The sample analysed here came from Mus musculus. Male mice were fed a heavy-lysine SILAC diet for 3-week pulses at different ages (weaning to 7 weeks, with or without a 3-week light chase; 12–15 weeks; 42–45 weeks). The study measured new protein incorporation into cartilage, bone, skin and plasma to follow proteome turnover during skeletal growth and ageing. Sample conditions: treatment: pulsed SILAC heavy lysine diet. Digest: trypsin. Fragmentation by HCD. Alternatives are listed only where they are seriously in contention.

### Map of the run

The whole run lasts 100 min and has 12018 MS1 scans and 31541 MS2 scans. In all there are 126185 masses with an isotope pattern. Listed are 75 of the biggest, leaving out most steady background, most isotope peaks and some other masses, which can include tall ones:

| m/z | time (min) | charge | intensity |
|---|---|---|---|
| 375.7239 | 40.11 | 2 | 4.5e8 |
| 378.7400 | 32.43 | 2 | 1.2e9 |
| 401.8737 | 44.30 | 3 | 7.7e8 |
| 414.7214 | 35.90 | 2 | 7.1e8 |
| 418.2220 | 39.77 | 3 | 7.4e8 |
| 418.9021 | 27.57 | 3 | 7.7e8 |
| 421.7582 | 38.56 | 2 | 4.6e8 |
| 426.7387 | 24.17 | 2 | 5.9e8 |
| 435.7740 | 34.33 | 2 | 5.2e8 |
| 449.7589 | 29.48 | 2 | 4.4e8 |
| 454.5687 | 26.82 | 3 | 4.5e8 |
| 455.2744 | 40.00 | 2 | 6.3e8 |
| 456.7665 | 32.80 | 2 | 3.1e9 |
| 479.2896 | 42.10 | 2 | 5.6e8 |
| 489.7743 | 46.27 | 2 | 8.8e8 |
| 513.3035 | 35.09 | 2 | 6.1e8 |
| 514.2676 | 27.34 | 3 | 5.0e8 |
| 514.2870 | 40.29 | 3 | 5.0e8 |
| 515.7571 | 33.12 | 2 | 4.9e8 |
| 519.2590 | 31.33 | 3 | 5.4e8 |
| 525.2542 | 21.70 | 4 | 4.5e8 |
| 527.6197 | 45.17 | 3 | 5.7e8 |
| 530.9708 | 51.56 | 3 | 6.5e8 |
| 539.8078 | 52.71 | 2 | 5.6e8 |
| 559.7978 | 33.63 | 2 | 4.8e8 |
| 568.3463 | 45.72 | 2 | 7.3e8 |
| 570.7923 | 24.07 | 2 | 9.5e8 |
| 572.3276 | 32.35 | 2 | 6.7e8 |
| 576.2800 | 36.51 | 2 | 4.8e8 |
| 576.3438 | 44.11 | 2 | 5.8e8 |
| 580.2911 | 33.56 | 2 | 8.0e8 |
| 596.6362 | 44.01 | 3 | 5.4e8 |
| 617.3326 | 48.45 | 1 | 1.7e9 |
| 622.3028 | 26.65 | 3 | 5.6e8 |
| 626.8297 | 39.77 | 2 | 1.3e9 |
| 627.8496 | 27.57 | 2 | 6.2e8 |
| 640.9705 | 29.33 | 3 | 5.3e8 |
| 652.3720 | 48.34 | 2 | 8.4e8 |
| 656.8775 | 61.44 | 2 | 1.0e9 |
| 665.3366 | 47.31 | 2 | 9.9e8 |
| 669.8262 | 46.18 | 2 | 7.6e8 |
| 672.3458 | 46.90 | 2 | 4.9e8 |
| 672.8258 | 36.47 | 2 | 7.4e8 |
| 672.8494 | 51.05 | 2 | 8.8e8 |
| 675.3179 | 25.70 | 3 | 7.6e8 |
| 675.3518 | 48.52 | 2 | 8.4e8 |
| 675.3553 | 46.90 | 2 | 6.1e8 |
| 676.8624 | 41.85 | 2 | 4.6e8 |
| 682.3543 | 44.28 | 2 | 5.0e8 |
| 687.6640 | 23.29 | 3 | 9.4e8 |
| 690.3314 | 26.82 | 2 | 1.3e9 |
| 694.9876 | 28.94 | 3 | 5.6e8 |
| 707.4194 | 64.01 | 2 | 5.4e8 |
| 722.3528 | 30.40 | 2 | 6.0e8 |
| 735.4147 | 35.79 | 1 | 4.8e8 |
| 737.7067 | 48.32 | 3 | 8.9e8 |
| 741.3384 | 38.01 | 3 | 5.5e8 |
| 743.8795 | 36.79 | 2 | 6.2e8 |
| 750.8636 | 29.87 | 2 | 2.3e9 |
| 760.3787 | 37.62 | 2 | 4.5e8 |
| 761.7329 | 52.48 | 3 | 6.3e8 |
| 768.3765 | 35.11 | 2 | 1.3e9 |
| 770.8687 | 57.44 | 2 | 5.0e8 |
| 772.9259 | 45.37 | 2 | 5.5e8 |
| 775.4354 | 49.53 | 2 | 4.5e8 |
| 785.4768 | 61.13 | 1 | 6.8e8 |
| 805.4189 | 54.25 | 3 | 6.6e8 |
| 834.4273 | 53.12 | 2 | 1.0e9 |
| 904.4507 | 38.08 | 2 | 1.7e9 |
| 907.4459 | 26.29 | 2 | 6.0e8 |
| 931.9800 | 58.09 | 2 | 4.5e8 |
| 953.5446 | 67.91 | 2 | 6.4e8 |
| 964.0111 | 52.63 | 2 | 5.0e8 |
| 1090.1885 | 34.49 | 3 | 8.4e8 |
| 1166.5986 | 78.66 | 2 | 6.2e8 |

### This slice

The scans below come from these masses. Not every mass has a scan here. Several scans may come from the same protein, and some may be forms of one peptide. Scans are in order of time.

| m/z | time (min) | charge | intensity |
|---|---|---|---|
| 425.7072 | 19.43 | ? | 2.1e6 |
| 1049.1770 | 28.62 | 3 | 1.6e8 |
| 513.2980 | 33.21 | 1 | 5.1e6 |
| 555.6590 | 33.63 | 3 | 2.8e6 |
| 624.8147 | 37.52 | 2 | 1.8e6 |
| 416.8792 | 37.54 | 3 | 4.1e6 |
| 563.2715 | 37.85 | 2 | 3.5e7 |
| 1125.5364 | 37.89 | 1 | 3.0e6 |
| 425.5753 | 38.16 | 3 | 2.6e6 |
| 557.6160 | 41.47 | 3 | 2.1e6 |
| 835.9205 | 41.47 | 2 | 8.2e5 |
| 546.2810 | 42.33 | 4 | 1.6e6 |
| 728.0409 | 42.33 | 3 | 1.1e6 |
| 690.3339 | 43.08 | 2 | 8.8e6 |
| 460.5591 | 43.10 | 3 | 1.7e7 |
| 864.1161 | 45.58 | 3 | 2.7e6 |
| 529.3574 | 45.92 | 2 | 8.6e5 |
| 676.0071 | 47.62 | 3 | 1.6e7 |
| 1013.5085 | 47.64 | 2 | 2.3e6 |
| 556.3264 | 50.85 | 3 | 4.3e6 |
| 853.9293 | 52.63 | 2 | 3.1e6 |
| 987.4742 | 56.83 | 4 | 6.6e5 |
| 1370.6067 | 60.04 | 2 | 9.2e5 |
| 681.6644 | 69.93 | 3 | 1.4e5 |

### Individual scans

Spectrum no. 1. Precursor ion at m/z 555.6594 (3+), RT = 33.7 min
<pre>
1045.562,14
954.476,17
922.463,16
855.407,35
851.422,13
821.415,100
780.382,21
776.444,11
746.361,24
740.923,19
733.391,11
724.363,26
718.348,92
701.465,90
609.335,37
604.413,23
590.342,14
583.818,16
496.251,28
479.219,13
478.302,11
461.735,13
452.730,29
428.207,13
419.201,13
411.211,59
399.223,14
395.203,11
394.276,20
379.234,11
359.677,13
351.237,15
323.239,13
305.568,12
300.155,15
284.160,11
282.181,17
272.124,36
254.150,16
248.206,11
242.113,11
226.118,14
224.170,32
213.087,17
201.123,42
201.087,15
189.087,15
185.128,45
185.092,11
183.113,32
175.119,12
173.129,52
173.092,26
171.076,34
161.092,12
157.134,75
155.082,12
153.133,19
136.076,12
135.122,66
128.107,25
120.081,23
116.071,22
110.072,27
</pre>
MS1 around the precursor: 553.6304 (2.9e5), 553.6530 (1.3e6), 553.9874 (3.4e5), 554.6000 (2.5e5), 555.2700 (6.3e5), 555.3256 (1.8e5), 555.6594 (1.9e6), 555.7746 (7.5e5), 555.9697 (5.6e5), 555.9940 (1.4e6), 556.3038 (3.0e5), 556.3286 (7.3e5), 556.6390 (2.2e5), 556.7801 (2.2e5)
Leading candidate: IASTLK(+6)DNDPPIAVAK(+6), confident, 99%
Source protein: Protein disulfide-isomerase A4 (Pdia4, P08003)
Explained peaks: 153.133 [y1]; 224.170 [y2]; 323.239 [y3]; 394.276 [y4]; 604.413 [y6]; 701.465 [y7]; 351.237 [y7 2+]; 1045.562 [y10]; 590.342 [y11 2+]; 740.923 [y14 2+]; 776.444 [y15 2+]; 185.128 [b2]; 135.122 [y1-H2O]; 254.150 [b3-H2O]; 157.134 [a2]; 282.181 [internal-PIA]; 379.234 [internal-PPIA]; 478.302 [internal-PPIAV]; 479.219 [internal-K(+6)DND]

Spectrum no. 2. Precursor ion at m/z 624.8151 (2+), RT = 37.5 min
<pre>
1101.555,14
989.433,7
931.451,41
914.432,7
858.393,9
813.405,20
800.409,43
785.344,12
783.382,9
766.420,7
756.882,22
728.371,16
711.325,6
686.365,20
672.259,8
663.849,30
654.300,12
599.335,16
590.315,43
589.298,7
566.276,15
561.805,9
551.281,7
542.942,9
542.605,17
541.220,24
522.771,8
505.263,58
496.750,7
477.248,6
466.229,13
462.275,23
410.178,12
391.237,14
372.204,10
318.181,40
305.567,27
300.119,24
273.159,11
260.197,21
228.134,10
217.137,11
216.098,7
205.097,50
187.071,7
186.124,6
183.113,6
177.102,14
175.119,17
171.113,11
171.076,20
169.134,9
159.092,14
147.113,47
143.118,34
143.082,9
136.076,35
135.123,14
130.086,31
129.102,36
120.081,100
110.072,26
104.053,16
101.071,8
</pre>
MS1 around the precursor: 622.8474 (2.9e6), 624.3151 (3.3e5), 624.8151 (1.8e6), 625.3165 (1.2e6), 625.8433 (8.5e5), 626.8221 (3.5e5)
Leading candidate: FGLMNSHAMLK, confident, 99%
Source protein: Basement membrane-specific heparan sulfate proteoglycan core protein (Hspg2, Q05793)
Explained peaks: 147.113 [y1]; 260.197 [y2]; 391.237 [y3]; 462.275 [y4]; 599.335 [y5]; 686.365 [y6]; 800.409 [y7]; 931.451 [y8]; 466.229 [y8 2+]; 522.771 [y9 2+]; 1101.555 [y10]; 551.281 [y10 2+]; 205.097 [b2]; 318.181 [b3]; 858.393 [b8]; 989.433 [b9]; 129.102 [y1-H2O]; 130.086 [y1-NH3]; 783.382 [y7-NH3]; 177.102 [a2]; 143.118 [internal-GL-CO]; 171.113 [internal-GL]; 410.178 [internal-NSHA]; 104.053 [imm. M]; 110.072 [imm. H]; 120.081 [imm. F]

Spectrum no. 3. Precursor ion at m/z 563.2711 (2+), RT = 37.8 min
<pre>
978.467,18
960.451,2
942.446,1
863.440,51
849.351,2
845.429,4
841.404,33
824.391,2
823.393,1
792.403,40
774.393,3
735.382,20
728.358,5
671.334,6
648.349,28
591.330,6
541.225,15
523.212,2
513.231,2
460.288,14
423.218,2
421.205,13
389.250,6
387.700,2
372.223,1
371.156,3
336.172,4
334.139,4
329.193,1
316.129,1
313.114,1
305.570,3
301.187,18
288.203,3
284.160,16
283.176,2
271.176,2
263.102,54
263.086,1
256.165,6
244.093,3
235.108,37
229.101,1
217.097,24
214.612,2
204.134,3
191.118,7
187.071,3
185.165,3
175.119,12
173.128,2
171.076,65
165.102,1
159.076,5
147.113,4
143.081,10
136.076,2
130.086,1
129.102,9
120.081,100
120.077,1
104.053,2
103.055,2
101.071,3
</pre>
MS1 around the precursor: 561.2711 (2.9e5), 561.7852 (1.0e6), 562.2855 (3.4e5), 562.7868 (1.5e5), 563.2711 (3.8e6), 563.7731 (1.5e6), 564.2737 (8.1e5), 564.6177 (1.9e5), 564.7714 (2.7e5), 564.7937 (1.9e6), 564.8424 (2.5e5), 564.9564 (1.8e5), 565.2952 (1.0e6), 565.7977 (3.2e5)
Leading candidate: FDAGSGMATIR, confident, 99%
Source protein: Basement membrane-specific heparan sulfate proteoglycan core protein (Hspg2, Q05793)
Explained peaks: 175.119 [y1]; 288.203 [y2]; 389.250 [y3]; 460.288 [y4]; 591.330 [y5]; 648.349 [y6]; 735.382 [y7]; 792.403 [y8]; 863.440 [y9]; 978.467 [y10]; 263.102 [b2]; 334.139 [b3]; 271.176 [y2-NH3]; 372.223 [y3-NH3]; 774.393 [y8-H2O]; 387.700 [y8-H2O 2+]; 845.429 [y9-H2O]; 423.218 [y9-H2O 2+]; 960.451 [y10-H2O]; 316.129 [b3-H2O]; 235.108 [a2]; 159.076 [internal-DA-CO]; 187.071 [internal-DA]; 244.093 [internal-DAG]; 104.053 [imm. M]; 120.081 [imm. F]

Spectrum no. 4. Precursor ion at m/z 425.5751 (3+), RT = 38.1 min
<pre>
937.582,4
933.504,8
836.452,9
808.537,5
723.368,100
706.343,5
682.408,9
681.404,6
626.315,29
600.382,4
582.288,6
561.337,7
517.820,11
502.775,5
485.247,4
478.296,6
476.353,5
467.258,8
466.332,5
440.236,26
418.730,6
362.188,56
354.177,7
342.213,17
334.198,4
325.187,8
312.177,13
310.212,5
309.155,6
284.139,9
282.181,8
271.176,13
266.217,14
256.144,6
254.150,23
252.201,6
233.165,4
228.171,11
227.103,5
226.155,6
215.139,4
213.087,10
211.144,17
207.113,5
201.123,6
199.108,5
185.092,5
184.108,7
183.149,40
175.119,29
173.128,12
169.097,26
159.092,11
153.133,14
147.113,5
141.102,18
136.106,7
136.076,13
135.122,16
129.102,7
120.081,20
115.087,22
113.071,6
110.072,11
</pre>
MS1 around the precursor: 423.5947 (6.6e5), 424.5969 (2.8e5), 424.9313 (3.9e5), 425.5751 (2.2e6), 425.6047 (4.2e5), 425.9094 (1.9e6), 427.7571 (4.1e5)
Leading candidate: LR(cit)APLPWQHR, probable, 90%
Source protein: Basement membrane-specific heparan sulfate proteoglycan core protein (Hspg2, Q05793)
Explained peaks: 175.119 [y1]; 312.177 [y2]; 440.236 [y3]; 626.315 [y4]; 723.368 [y5]; 362.188 [y5 2+]; 836.452 [y6]; 418.730 [y6 2+]; 933.504 [y7]; 467.258 [y7 2+]; 502.775 [y8 2+]; 271.176 [b2]; 342.213 [b3]; 706.343 [y5-NH3]; 254.150 [b2-NH3]; 325.187 [b3-NH3]; 141.102 [internal-AP-CO]; 169.097 [internal-AP]; 183.149 [internal-PL-CO]; 211.144 [internal-PL]; 256.144 [internal-PW-CO]; 282.181 [internal-APL]; 284.139 [internal-PW]; 110.072 [imm. H]; 159.092 [imm. W]

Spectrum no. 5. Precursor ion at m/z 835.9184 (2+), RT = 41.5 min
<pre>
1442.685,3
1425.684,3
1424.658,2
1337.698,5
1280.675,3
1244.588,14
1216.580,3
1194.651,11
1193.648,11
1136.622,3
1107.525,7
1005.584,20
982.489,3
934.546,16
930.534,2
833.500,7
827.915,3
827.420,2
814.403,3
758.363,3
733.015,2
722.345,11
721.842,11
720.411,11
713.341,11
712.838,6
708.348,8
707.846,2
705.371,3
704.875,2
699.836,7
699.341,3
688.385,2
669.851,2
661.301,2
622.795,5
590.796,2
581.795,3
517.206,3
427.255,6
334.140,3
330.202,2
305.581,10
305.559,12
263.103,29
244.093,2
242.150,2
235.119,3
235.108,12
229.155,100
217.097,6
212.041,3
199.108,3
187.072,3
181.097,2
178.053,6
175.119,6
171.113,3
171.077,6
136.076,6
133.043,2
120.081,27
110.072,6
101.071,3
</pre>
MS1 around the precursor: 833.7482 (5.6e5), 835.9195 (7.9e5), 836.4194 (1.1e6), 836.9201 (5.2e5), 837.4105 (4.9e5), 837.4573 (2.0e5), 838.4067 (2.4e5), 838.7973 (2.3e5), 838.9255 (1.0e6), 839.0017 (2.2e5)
Relative to scan 3, this peptide measures about 545.29 Da heavier. Recurring here: scan 3's b2 and b3. Shifted by that mass: scan 3's y1 to 720.411 (y6 here), y2 to 833.500 (y7 here), y3 to 934.546 (y8 here), y4 to 1005.584 (y9 here), y5 to 1136.622 (y10 here).
Leading candidate: FDAGSGMATIRHPTPL, confident, 99%
Source protein: Basement membrane-specific heparan sulfate proteoglycan core protein (Hspg2, Q05793)
Explained peaks: 229.155 [y2]; 330.202 [y3]; 427.255 [y4]; 720.411 [y6]; 833.500 [y7]; 934.546 [y8]; 1005.584 [y9]; 1136.622 [y10]; 1193.648 [y11]; 1280.675 [y12]; 1337.698 [y13]; 704.875 [y14 2+]; 263.103 [b2]; 334.140 [b3]; 1107.525 [b11]; 1244.588 [b12]; 622.795 [b12 2+]; 1442.685 [b14]; 721.842 [b14 2+]; 517.206 [b6-H2O]; 712.838 [b14-H2O 2+]; 235.108 [a2]; 1216.580 [a12]; 171.113 [internal-PT-CO]; 181.097 [internal-PT-H2O]; 187.072 [internal-DA]; 199.108 [internal-PT]; 235.119 [internal-HP]; 244.093 [internal-DAG]; 110.072 [imm. H]; 120.081 [imm. F]; 705.371 [y14 2+ isotope]; 722.345 [b14 2+ isotope]; 1194.651 [y11 isotope]

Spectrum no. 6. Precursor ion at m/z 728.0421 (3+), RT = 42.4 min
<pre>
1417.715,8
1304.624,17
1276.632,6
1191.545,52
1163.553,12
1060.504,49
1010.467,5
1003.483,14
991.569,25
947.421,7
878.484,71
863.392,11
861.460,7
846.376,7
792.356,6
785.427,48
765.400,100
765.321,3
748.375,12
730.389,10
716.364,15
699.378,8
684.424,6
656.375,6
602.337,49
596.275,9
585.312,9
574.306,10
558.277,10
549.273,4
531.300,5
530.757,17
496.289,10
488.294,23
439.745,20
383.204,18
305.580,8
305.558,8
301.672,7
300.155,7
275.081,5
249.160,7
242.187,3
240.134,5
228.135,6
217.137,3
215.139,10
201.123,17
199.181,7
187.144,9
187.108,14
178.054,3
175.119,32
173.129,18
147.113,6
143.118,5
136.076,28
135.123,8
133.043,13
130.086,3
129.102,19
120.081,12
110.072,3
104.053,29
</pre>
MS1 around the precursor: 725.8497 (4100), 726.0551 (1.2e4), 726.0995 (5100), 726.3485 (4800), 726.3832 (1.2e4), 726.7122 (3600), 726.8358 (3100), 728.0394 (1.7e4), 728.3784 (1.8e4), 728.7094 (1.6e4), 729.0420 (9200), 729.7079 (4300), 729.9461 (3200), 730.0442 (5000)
Leading candidate: ITFRPDSADGMLLYNGQKR, confident, 99%
Source protein: Basement membrane-specific heparan sulfate proteoglycan core protein (Hspg2, Q05793)
Explained peaks: 175.119 [y1]; 488.294 [y4]; 602.337 [y5]; 301.672 [y5 2+]; 765.400 [y6]; 383.204 [y6 2+]; 878.484 [y7]; 439.745 [y7 2+]; 991.569 [y8]; 496.289 [y8 2+]; 215.139 [b2]; 730.389 [b6]; 1003.483 [b9]; 1060.504 [b10]; 530.757 [b10 2+]; 1191.545 [b11]; 596.275 [b11 2+]; 1304.624 [b12]; 1417.715 [b13]; 585.312 [y5-NH3]; 748.375 [y6-NH3]; 861.460 [y7-NH3]; 187.144 [a2]; 1163.553 [a11]; 1276.632 [a12]; 104.053 [imm. M]; 120.081 [imm. F]; 136.076 [imm. Y]

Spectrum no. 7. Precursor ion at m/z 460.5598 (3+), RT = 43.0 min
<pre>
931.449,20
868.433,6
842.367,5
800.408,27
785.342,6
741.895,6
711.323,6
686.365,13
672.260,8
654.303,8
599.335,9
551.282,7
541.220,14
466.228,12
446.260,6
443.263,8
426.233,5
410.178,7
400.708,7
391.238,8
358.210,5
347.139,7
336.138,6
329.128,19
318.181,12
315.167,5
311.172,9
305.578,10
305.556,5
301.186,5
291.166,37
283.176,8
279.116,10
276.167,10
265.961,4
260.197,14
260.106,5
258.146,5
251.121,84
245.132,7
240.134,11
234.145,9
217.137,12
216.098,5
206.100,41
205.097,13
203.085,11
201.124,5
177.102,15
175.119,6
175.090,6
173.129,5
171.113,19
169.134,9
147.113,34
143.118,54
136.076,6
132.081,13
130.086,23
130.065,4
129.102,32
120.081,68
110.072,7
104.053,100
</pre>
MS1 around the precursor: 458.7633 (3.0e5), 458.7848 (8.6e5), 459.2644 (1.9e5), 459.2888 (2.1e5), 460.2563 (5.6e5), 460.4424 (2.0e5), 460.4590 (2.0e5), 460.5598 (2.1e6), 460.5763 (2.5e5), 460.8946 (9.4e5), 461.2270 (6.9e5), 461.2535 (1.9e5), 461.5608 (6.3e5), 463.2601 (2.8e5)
Compared with scan 2, the neutral mass is about 131.04 Da heavier. The peaks in common include that scan's y2, y3, y5, y6, y7, y8, y8 2+ and y10 2+. Moved by the same mass: scan 2's b2 to 336.138 (b3 here).
Leading candidate: MFGLMNSHAMLK, confident, 99%
Source protein: Basement membrane-specific heparan sulfate proteoglycan core protein (Hspg2, Q05793)
Explained peaks: 147.113 [y1]; 260.197 [y2]; 391.238 [y3]; 599.335 [y5]; 686.365 [y6]; 800.408 [y7]; 400.708 [y7 2+]; 931.449 [y8]; 466.228 [y8 2+]; 551.282 [y10 2+]; 279.116 [b2]; 336.138 [b3]; 129.102 [y1-H2O]; 130.086 [y1-NH3]; 251.121 [a2]; 143.118 [internal-GL-CO]; 171.113 [internal-GL]; 175.090 [internal-AM-CO]; 177.102 [internal-FG-CO]; 203.085 [internal-AM]; 205.097 [internal-FG]; 217.137 [internal-LM-CO]; 245.132 [internal-LM]; 318.181 [internal-FGL]; 410.178 [internal-NSHA]; 104.053 [imm. M]; 110.072 [imm. H]; 120.081 [imm. F]

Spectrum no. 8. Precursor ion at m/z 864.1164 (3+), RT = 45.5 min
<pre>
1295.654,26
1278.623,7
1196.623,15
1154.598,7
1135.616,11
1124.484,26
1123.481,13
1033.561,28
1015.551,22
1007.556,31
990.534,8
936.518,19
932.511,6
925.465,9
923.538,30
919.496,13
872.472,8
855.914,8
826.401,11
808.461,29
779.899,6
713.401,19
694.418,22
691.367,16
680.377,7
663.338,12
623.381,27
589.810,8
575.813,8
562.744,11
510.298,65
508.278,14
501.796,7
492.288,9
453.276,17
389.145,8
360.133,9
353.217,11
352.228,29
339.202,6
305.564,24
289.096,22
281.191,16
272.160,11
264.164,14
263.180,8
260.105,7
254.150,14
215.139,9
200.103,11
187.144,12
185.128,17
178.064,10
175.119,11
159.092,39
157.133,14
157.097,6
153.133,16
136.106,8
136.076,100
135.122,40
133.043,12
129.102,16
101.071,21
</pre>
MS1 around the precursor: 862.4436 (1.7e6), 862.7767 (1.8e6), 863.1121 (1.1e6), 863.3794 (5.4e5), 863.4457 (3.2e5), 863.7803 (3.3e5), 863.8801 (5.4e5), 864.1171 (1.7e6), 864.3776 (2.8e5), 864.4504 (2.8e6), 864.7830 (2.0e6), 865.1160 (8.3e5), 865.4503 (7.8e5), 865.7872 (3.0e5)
Leading candidate: IASVK(+6)PSDAGTYVC(cam)QAQNALGTAQK(+6), confident, 99%
Source protein: Basement membrane-specific heparan sulfate proteoglycan core protein (Hspg2, Q05793)
Explained peaks: 153.133 [y1]; 281.191 [y2]; 352.228 [y3]; 453.276 [y4]; 510.298 [y5]; 623.381 [y6]; 694.418 [y7]; 808.461 [y8]; 936.518 [y9]; 1007.556 [y10]; 1135.616 [y11]; 185.128 [b2]; 272.160 [b3]; 932.511 [b10]; 1033.561 [b11]; 1196.623 [b12]; 135.122 [y1-H2O]; 136.106 [y1-NH3]; 263.180 [y2-H2O]; 264.164 [y2-NH3]; 492.288 [y5-H2O]; 339.202 [y7-NH3 2+]; 919.496 [y9-NH3]; 990.534 [y10-NH3]; 254.150 [b3-H2O]; 353.217 [b4-H2O]; 1015.551 [b11-H2O]; 508.278 [b11-H2O 2+]; 589.810 [b12-H2O 2+]; 157.133 [a2]; 1295.654 [p 2+]; 200.103 [internal-QA]; 260.105 [internal-VC(cam)]; 289.096 [internal-C(cam)Q]; 360.133 [internal-C(cam)QA]; 101.071 [imm. Q]; 133.043 [imm. C(cam)]; 136.076 [imm. Y]

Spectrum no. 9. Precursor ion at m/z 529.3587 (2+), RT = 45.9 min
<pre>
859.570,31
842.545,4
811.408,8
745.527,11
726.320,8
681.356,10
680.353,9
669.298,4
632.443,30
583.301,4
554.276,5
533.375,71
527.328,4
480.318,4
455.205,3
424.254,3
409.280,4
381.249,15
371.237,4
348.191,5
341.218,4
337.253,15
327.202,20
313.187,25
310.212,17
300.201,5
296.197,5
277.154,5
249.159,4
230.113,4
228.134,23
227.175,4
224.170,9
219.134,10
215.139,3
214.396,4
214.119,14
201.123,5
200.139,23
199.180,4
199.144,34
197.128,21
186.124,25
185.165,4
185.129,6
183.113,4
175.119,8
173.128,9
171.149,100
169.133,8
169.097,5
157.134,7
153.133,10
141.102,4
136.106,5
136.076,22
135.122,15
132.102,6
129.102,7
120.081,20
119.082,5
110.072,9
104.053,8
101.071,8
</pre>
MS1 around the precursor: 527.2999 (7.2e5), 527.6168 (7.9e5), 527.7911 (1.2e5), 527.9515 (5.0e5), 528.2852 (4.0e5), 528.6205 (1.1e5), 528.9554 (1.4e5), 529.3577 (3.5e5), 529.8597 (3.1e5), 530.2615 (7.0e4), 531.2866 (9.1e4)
Leading candidate: VVNIVPVIAK(+6), confident, 99%
Source protein: Septin-9 (Septin9, Q80UG5)
Explained peaks: 153.133 [y1]; 224.170 [y2]; 337.253 [y3]; 533.375 [y5]; 632.443 [y6]; 745.527 [y7]; 859.570 [y8]; 199.144 [b2]; 313.187 [b3]; 135.122 [y1-H2O]; 136.106 [y1-NH3]; 842.545 [y8-NH3]; 171.149 [a2]; 157.134 [internal-IA-CO]; 169.133 [internal-VP-CO]; 185.129 [internal-IA]; 186.124 [internal-VN-CO]; 197.128 [internal-VP]; 200.139 [internal-NI-CO]; 214.119 [internal-VN]; 228.134 [internal-NI]; 296.197 [internal-VPV]; 310.212 [internal-IVP]; 327.202 [internal-VNI]; 381.249 [internal-PVIA]; 409.280 [internal-IVPV]; 424.254 [internal-NIVP]

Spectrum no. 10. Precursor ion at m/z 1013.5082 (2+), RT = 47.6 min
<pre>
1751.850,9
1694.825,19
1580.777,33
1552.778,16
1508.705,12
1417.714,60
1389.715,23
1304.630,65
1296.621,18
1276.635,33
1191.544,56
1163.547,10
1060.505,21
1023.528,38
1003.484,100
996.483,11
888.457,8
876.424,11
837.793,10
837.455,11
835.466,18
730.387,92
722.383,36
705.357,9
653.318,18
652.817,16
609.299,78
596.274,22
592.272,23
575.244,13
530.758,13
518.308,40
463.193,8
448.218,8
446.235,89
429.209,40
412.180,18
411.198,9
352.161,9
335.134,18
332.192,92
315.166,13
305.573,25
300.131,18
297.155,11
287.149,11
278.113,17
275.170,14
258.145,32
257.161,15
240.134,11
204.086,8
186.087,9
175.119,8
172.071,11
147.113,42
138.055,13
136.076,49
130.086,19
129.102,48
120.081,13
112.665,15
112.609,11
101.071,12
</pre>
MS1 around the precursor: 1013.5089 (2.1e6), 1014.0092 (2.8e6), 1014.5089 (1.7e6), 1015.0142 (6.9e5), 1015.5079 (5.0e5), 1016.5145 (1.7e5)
Against scan 6, the neutral mass is about 156.10 Da lighter. Recurring here: scan 6's b6, b9, b10, b10 2+, b11, b11 2+, b12 and b13. Shifted by that mass: that scan's y4 to 332.192 (y3 here), y5 to 446.235 (y4 here), y6 to 609.299 (y5 here), y7 to 722.383 (y6 here), y8 to 835.466 (y7 here).
Leading candidate: ITFRPDSADGMLLYNGQK, confident, 99%
Source protein: Basement membrane-specific heparan sulfate proteoglycan core protein (Hspg2, Q05793)
Explained peaks: 147.113 [y1]; 275.170 [y2]; 332.192 [y3]; 446.235 [y4]; 609.299 [y5]; 722.383 [y6]; 835.466 [y7]; 1023.528 [y9]; 1296.621 [y12]; 1508.705 [y14]; 518.308 [b4]; 730.387 [b6]; 888.457 [b8]; 1003.484 [b9]; 1060.505 [b10]; 530.758 [b10 2+]; 1191.544 [b11]; 596.274 [b11 2+]; 1304.630 [b12]; 652.817 [b12 2+]; 1417.714 [b13]; 1580.777 [b14]; 1694.825 [b15]; 1751.850 [b16]; 876.424 [b16 2+]; 129.102 [y1-H2O]; 130.086 [y1-NH3]; 257.161 [y2-H2O]; 258.145 [y2-NH3]; 315.166 [y3-NH3]; 429.209 [y4-NH3]; 592.272 [y5-NH3]; 705.357 [y6-NH3]; 1163.547 [a11]; 1276.635 [a12]; 1389.715 [a13]; 1552.778 [a14]; 172.071 [internal-NG]; 186.087 [internal-GQ]; 278.113 [internal-YN]; 300.131 [internal-NGQ]; 335.134 [internal-YNG]; 448.218 [internal-LYNG]; 463.193 [internal-YNGQ]; 101.071 [imm. Q]; 120.081 [imm. F]; 136.076 [imm. Y]; 653.318 [b12 2+ isotope]

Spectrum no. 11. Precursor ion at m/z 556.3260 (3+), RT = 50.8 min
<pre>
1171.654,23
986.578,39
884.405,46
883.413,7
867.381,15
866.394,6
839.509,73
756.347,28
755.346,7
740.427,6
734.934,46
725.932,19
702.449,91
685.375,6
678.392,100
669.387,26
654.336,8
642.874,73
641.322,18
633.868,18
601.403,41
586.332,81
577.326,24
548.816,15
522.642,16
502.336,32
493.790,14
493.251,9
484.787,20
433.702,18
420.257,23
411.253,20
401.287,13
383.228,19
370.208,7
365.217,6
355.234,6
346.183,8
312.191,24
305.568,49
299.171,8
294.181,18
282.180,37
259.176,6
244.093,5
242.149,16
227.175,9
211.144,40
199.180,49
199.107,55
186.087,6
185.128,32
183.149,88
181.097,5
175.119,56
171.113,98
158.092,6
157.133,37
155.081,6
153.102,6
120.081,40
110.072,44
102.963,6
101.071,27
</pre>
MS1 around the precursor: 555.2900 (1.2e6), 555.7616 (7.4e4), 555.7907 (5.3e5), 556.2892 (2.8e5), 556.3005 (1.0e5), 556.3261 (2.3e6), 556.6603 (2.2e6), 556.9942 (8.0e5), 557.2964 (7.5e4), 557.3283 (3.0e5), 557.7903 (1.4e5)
Leading candidate: TPLALGQFHTVTLLR, confident, 99%
Source protein: Basement membrane-specific heparan sulfate proteoglycan core protein (Hspg2, Q05793)
Explained peaks: 175.119 [y1]; 401.287 [y3]; 502.336 [y4]; 601.403 [y5]; 702.449 [y6]; 839.509 [y7]; 420.257 [y7 2+]; 986.578 [y8]; 493.790 [y8 2+]; 1171.654 [y10]; 586.332 [y10 2+]; 642.874 [y11 2+]; 678.392 [y12 2+]; 734.934 [y13 2+]; 522.642 [y14 3+]; 199.107 [b2]; 312.191 [b3]; 383.228 [b4]; 158.092 [y1-NH3]; 411.253 [y7-H2O 2+]; 484.787 [y8-H2O 2+]; 548.816 [y9-H2O 2+]; 577.326 [y10-H2O 2+]; 669.387 [y12-H2O 2+]; 725.932 [y13-H2O 2+]; 181.097 [b2-H2O]; 294.181 [b3-H2O]; 365.217 [b4-H2O]; 171.113 [a2]; 355.234 [a4]; 157.133 [internal-LA-CO]; 183.149 [internal-PL-CO]; 185.128 [internal-LA]; 186.087 [internal-GQ]; 199.180 [internal-LL-CO]; 211.144 [internal-PL]; 227.175 [internal-LL]; 242.149 [internal-ALG]; 282.180 [internal-PLA]; 299.171 [internal-LGQ]; 370.208 [internal-ALGQ]; 101.071 [imm. Q]; 110.072 [imm. H]; 120.081 [imm. F]

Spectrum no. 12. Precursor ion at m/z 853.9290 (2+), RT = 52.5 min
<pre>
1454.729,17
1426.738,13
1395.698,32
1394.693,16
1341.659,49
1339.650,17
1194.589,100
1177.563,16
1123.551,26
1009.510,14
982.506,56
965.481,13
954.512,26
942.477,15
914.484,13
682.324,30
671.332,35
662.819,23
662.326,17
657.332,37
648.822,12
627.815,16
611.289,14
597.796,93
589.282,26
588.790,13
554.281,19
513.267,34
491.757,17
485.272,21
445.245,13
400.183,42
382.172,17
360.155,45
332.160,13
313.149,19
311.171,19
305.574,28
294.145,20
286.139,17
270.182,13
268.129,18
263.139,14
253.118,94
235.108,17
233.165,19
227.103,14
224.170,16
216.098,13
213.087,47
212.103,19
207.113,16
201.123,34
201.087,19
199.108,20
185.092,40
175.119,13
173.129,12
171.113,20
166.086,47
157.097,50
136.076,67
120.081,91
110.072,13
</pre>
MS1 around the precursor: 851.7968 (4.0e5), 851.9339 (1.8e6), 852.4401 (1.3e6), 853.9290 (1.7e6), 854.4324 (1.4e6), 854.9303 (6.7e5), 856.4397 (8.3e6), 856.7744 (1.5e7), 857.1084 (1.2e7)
Leading candidate: SPTNLANRQPDFISF, confident, 99%
Source protein: Basement membrane-specific heparan sulfate proteoglycan core protein (Hspg2, Q05793)
Explained peaks: 166.086 [y1]; 253.118 [y2]; 1009.510 [y8]; 1123.551 [y9]; 185.092 [b2]; 286.139 [b3]; 400.183 [b4]; 513.267 [b5]; 982.506 [b9]; 491.757 [b9 2+]; 1194.589 [b11]; 597.796 [b11 2+]; 1341.659 [b12]; 671.332 [b12 2+]; 1454.729 [b13]; 235.108 [y2-H2O]; 268.129 [b3-H2O]; 382.172 [b4-H2O]; 965.481 [b9-NH3]; 1177.563 [b11-NH3]; 588.790 [b11-H2O 2+]; 589.282 [b11-NH3 2+]; 662.326 [b12-H2O 2+]; 662.819 [b12-NH3 2+]; 157.097 [a2]; 485.272 [a5]; 954.512 [a9]; 1426.738 [a13]; 171.113 [internal-PT-CO]; 173.129 [internal-IS-CO]; 199.108 [internal-PT]; 201.123 [internal-IS]; 213.087 [internal-PD]; 216.098 [internal-TN]; 313.149 [internal-PTN]; 360.155 [internal-PDF]; 120.081 [imm. F]

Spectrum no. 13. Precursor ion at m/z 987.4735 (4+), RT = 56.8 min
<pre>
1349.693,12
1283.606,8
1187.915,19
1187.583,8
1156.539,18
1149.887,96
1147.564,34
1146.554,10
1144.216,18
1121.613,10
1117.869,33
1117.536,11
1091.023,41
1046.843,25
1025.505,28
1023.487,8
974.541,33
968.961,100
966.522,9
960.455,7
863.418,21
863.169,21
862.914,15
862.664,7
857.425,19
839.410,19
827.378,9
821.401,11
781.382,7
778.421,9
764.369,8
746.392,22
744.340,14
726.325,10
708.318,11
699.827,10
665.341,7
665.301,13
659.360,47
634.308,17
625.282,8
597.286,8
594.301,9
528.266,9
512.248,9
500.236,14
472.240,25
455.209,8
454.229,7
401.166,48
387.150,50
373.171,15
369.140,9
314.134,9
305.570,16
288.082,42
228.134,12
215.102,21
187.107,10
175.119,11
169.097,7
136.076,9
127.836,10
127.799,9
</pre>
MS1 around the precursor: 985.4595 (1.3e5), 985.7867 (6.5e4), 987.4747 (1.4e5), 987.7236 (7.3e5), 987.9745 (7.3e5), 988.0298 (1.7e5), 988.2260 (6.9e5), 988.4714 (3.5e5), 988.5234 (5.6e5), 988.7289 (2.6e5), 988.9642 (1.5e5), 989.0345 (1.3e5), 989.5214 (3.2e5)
Leading candidate: VDGDLPPDSRLENNMLMLPSVRPEDAGTYVCTATNR, probable, 90%
Source protein: Basement membrane-specific heparan sulfate proteoglycan core protein (Hspg2, Q05793)
Explained peaks: 175.119 [y1]; 665.301 [y6]; 764.369 [y7]; 1156.539 [y11]; 968.961 [y18 2+]; 1025.505 [y19 2+]; 1091.023 [y20 2+]; 1046.843 [y28 3+]; 1117.536 [y30 3+]; 1149.887 [y31 3+]; 1187.583 [y32 3+]; 215.102 [b2]; 387.150 [b4]; 500.236 [b5]; 597.286 [b6]; 827.378 [b15 2+]; 1147.564 [b21 2+]; 960.455 [y18-NH3 2+]; 369.140 [b4-H2O]; 187.107 [a2]; 472.240 [a5]; 288.082 [internal-DGD]; 401.166 [internal-DGDL]; 136.076 [imm. Y]; 1117.869 [y30 3+ isotope]; 1187.915 [y32 3+ isotope]

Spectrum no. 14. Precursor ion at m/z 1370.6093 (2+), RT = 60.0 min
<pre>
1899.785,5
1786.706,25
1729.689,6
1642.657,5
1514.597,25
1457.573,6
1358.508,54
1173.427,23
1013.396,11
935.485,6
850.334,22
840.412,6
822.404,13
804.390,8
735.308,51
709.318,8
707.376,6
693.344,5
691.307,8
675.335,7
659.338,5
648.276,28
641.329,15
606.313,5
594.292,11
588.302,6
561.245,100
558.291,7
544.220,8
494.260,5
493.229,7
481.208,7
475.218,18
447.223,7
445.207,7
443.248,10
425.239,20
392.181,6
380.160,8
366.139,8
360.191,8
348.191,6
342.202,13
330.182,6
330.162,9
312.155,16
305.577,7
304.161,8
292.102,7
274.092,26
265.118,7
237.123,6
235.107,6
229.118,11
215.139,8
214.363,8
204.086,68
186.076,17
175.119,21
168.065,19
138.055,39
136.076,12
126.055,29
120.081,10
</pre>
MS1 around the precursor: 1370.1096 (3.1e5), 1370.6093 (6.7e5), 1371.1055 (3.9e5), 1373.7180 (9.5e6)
Leading candidate: LDLTYSFLGSQGVGQC(cam)YDSSPC(cam)ER picked at isotope +1, confident, 99%
Source protein: Basement membrane-specific heparan sulfate proteoglycan core protein (Hspg2, Q05793)
Explained peaks: 175.119 [y1]; 304.161 [y2]; 561.245 [y4]; 648.276 [y5]; 735.308 [y6]; 850.334 [y7]; 1013.396 [y8]; 1173.427 [y9]; 1358.508 [y11]; 1457.573 [y12]; 1514.597 [y13]; 1642.657 [y14]; 1729.689 [y15]; 1786.706 [y16]; 1899.785 [y17]; 229.118 [b2]; 342.202 [b3]; 443.248 [b4]; 606.313 [b5]; 693.344 [b6]; 840.412 [b7]; 544.220 [y4-NH3]; 425.239 [b4-H2O]; 588.302 [b5-H2O]; 675.335 [b6-H2O]; 822.404 [b7-H2O]; 935.485 [b8-H2O]; 215.139 [internal-LT]; 235.107 [internal-SF]; 237.123 [internal-TY-CO]; 265.118 [internal-TY]; 312.155 [internal-DLT-H2O]; 330.162 [internal-DLT]; 330.182 [internal-SFL-H2O]; 348.191 [internal-SFL]; 493.229 [internal-DLTY]; 120.081 [imm. F]; 136.076 [imm. Y]

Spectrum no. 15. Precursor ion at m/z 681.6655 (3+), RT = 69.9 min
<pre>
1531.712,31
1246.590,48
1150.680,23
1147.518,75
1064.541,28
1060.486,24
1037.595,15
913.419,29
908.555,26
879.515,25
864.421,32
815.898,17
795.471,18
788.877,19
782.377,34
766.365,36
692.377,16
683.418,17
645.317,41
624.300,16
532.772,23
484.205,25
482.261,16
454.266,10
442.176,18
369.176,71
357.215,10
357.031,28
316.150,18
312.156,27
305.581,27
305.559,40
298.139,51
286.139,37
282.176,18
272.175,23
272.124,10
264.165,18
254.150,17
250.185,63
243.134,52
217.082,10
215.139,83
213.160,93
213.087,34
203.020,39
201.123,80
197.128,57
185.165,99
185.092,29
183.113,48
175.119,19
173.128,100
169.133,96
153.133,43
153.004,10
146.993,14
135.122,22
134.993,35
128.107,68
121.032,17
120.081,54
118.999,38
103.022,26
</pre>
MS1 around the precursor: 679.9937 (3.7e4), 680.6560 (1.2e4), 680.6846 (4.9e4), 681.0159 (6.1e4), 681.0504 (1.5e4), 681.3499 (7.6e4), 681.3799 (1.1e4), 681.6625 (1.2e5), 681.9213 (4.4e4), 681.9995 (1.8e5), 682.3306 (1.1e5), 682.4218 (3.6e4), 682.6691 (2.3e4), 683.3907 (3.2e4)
Leading candidate: VTDPVGDIVSFMHSFEEK(+6), confident, 99%
Source protein: FAS-associated factor 2 (Faf2, Q3TDN2)
Explained peaks: 153.133 [y1]; 282.176 [y2]; 645.317 [y5]; 782.377 [y6]; 913.419 [y7]; 1060.486 [y8]; 1147.518 [y9]; 1246.590 [y10]; 1531.712 [y13]; 766.365 [y13 2+]; 815.898 [y14 2+]; 864.421 [y15 2+]; 201.123 [b2]; 316.150 [b3]; 135.122 [y1-H2O]; 264.165 [y2-H2O]; 183.113 [b2-H2O]; 298.139 [b3-H2O]; 173.128 [a2]; 254.150 [internal-PVG]; 272.124 [internal-VGD]; 286.139 [internal-GDI]; 312.156 [internal-DPV]; 369.176 [internal-DPVG]; 482.261 [internal-PVGDI]; 120.081 [imm. F]

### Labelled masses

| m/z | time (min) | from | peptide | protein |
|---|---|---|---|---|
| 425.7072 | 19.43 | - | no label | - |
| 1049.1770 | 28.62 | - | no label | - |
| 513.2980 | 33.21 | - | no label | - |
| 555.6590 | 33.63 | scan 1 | IASTLK(+6)DNDPPIAVAK(+6) | Pdia4 |
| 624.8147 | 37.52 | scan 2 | FGLMNSHAMLK | Hspg2 |
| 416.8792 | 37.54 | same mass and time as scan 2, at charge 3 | FGLMNSHAMLK | Hspg2 |
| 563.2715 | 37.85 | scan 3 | FDAGSGMATIR | Hspg2 |
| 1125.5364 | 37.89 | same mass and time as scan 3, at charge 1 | FDAGSGMATIR | Hspg2 |
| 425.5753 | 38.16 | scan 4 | LR(cit)APLPWQHR | Hspg2 |
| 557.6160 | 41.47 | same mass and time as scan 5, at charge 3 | FDAGSGMATIRHPTPL | Hspg2 |
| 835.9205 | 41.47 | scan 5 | FDAGSGMATIRHPTPL | Hspg2 |
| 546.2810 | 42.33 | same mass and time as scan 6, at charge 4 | ITFRPDSADGMLLYNGQKR | Hspg2 |
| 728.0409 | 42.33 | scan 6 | ITFRPDSADGMLLYNGQKR | Hspg2 |
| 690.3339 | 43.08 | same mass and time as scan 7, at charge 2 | MFGLMNSHAMLK | Hspg2 |
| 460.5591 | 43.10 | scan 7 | MFGLMNSHAMLK | Hspg2 |
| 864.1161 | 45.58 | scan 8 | IASVK(+6)PSDAGTYVC(cam)QAQNALGTAQK(+6) | Hspg2 |
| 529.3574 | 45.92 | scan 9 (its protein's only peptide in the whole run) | VVNIVPVIAK(+6) | Septin9 (rests on one peptide) |
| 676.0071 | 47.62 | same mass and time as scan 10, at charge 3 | ITFRPDSADGMLLYNGQK | Hspg2 |
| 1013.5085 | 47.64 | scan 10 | ITFRPDSADGMLLYNGQK | Hspg2 |
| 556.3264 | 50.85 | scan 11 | TPLALGQFHTVTLLR | Hspg2 |
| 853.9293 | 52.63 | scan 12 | SPTNLANRQPDFISF | Hspg2 |
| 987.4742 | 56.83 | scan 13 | VDGDLPPDSRLENNMLMLPSVRPEDAGTYVCTATNR | Hspg2 |
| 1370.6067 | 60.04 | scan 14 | LDLTYSFLGSQGVGQC(cam)YDSSPC(cam)ER picked at isotope +1 | Hspg2 |
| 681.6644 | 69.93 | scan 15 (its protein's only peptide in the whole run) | VTDPVGDIVSFMHSFEEK(+6) | Faf2 (rests on one peptide) |

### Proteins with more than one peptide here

- Scans 2, 3, 4, 5, 6, 7, 8, 10, 11, 12, 13 and 14: 12 peptides of Basement membrane-specific heparan sulfate proteoglycan core protein (Hspg2, Q05793). These scans cover residues 2481-2517, 2569-2578, 2932-2967, 3011-3044, 3055-3082 and 3404-3427 of its 3707 residues.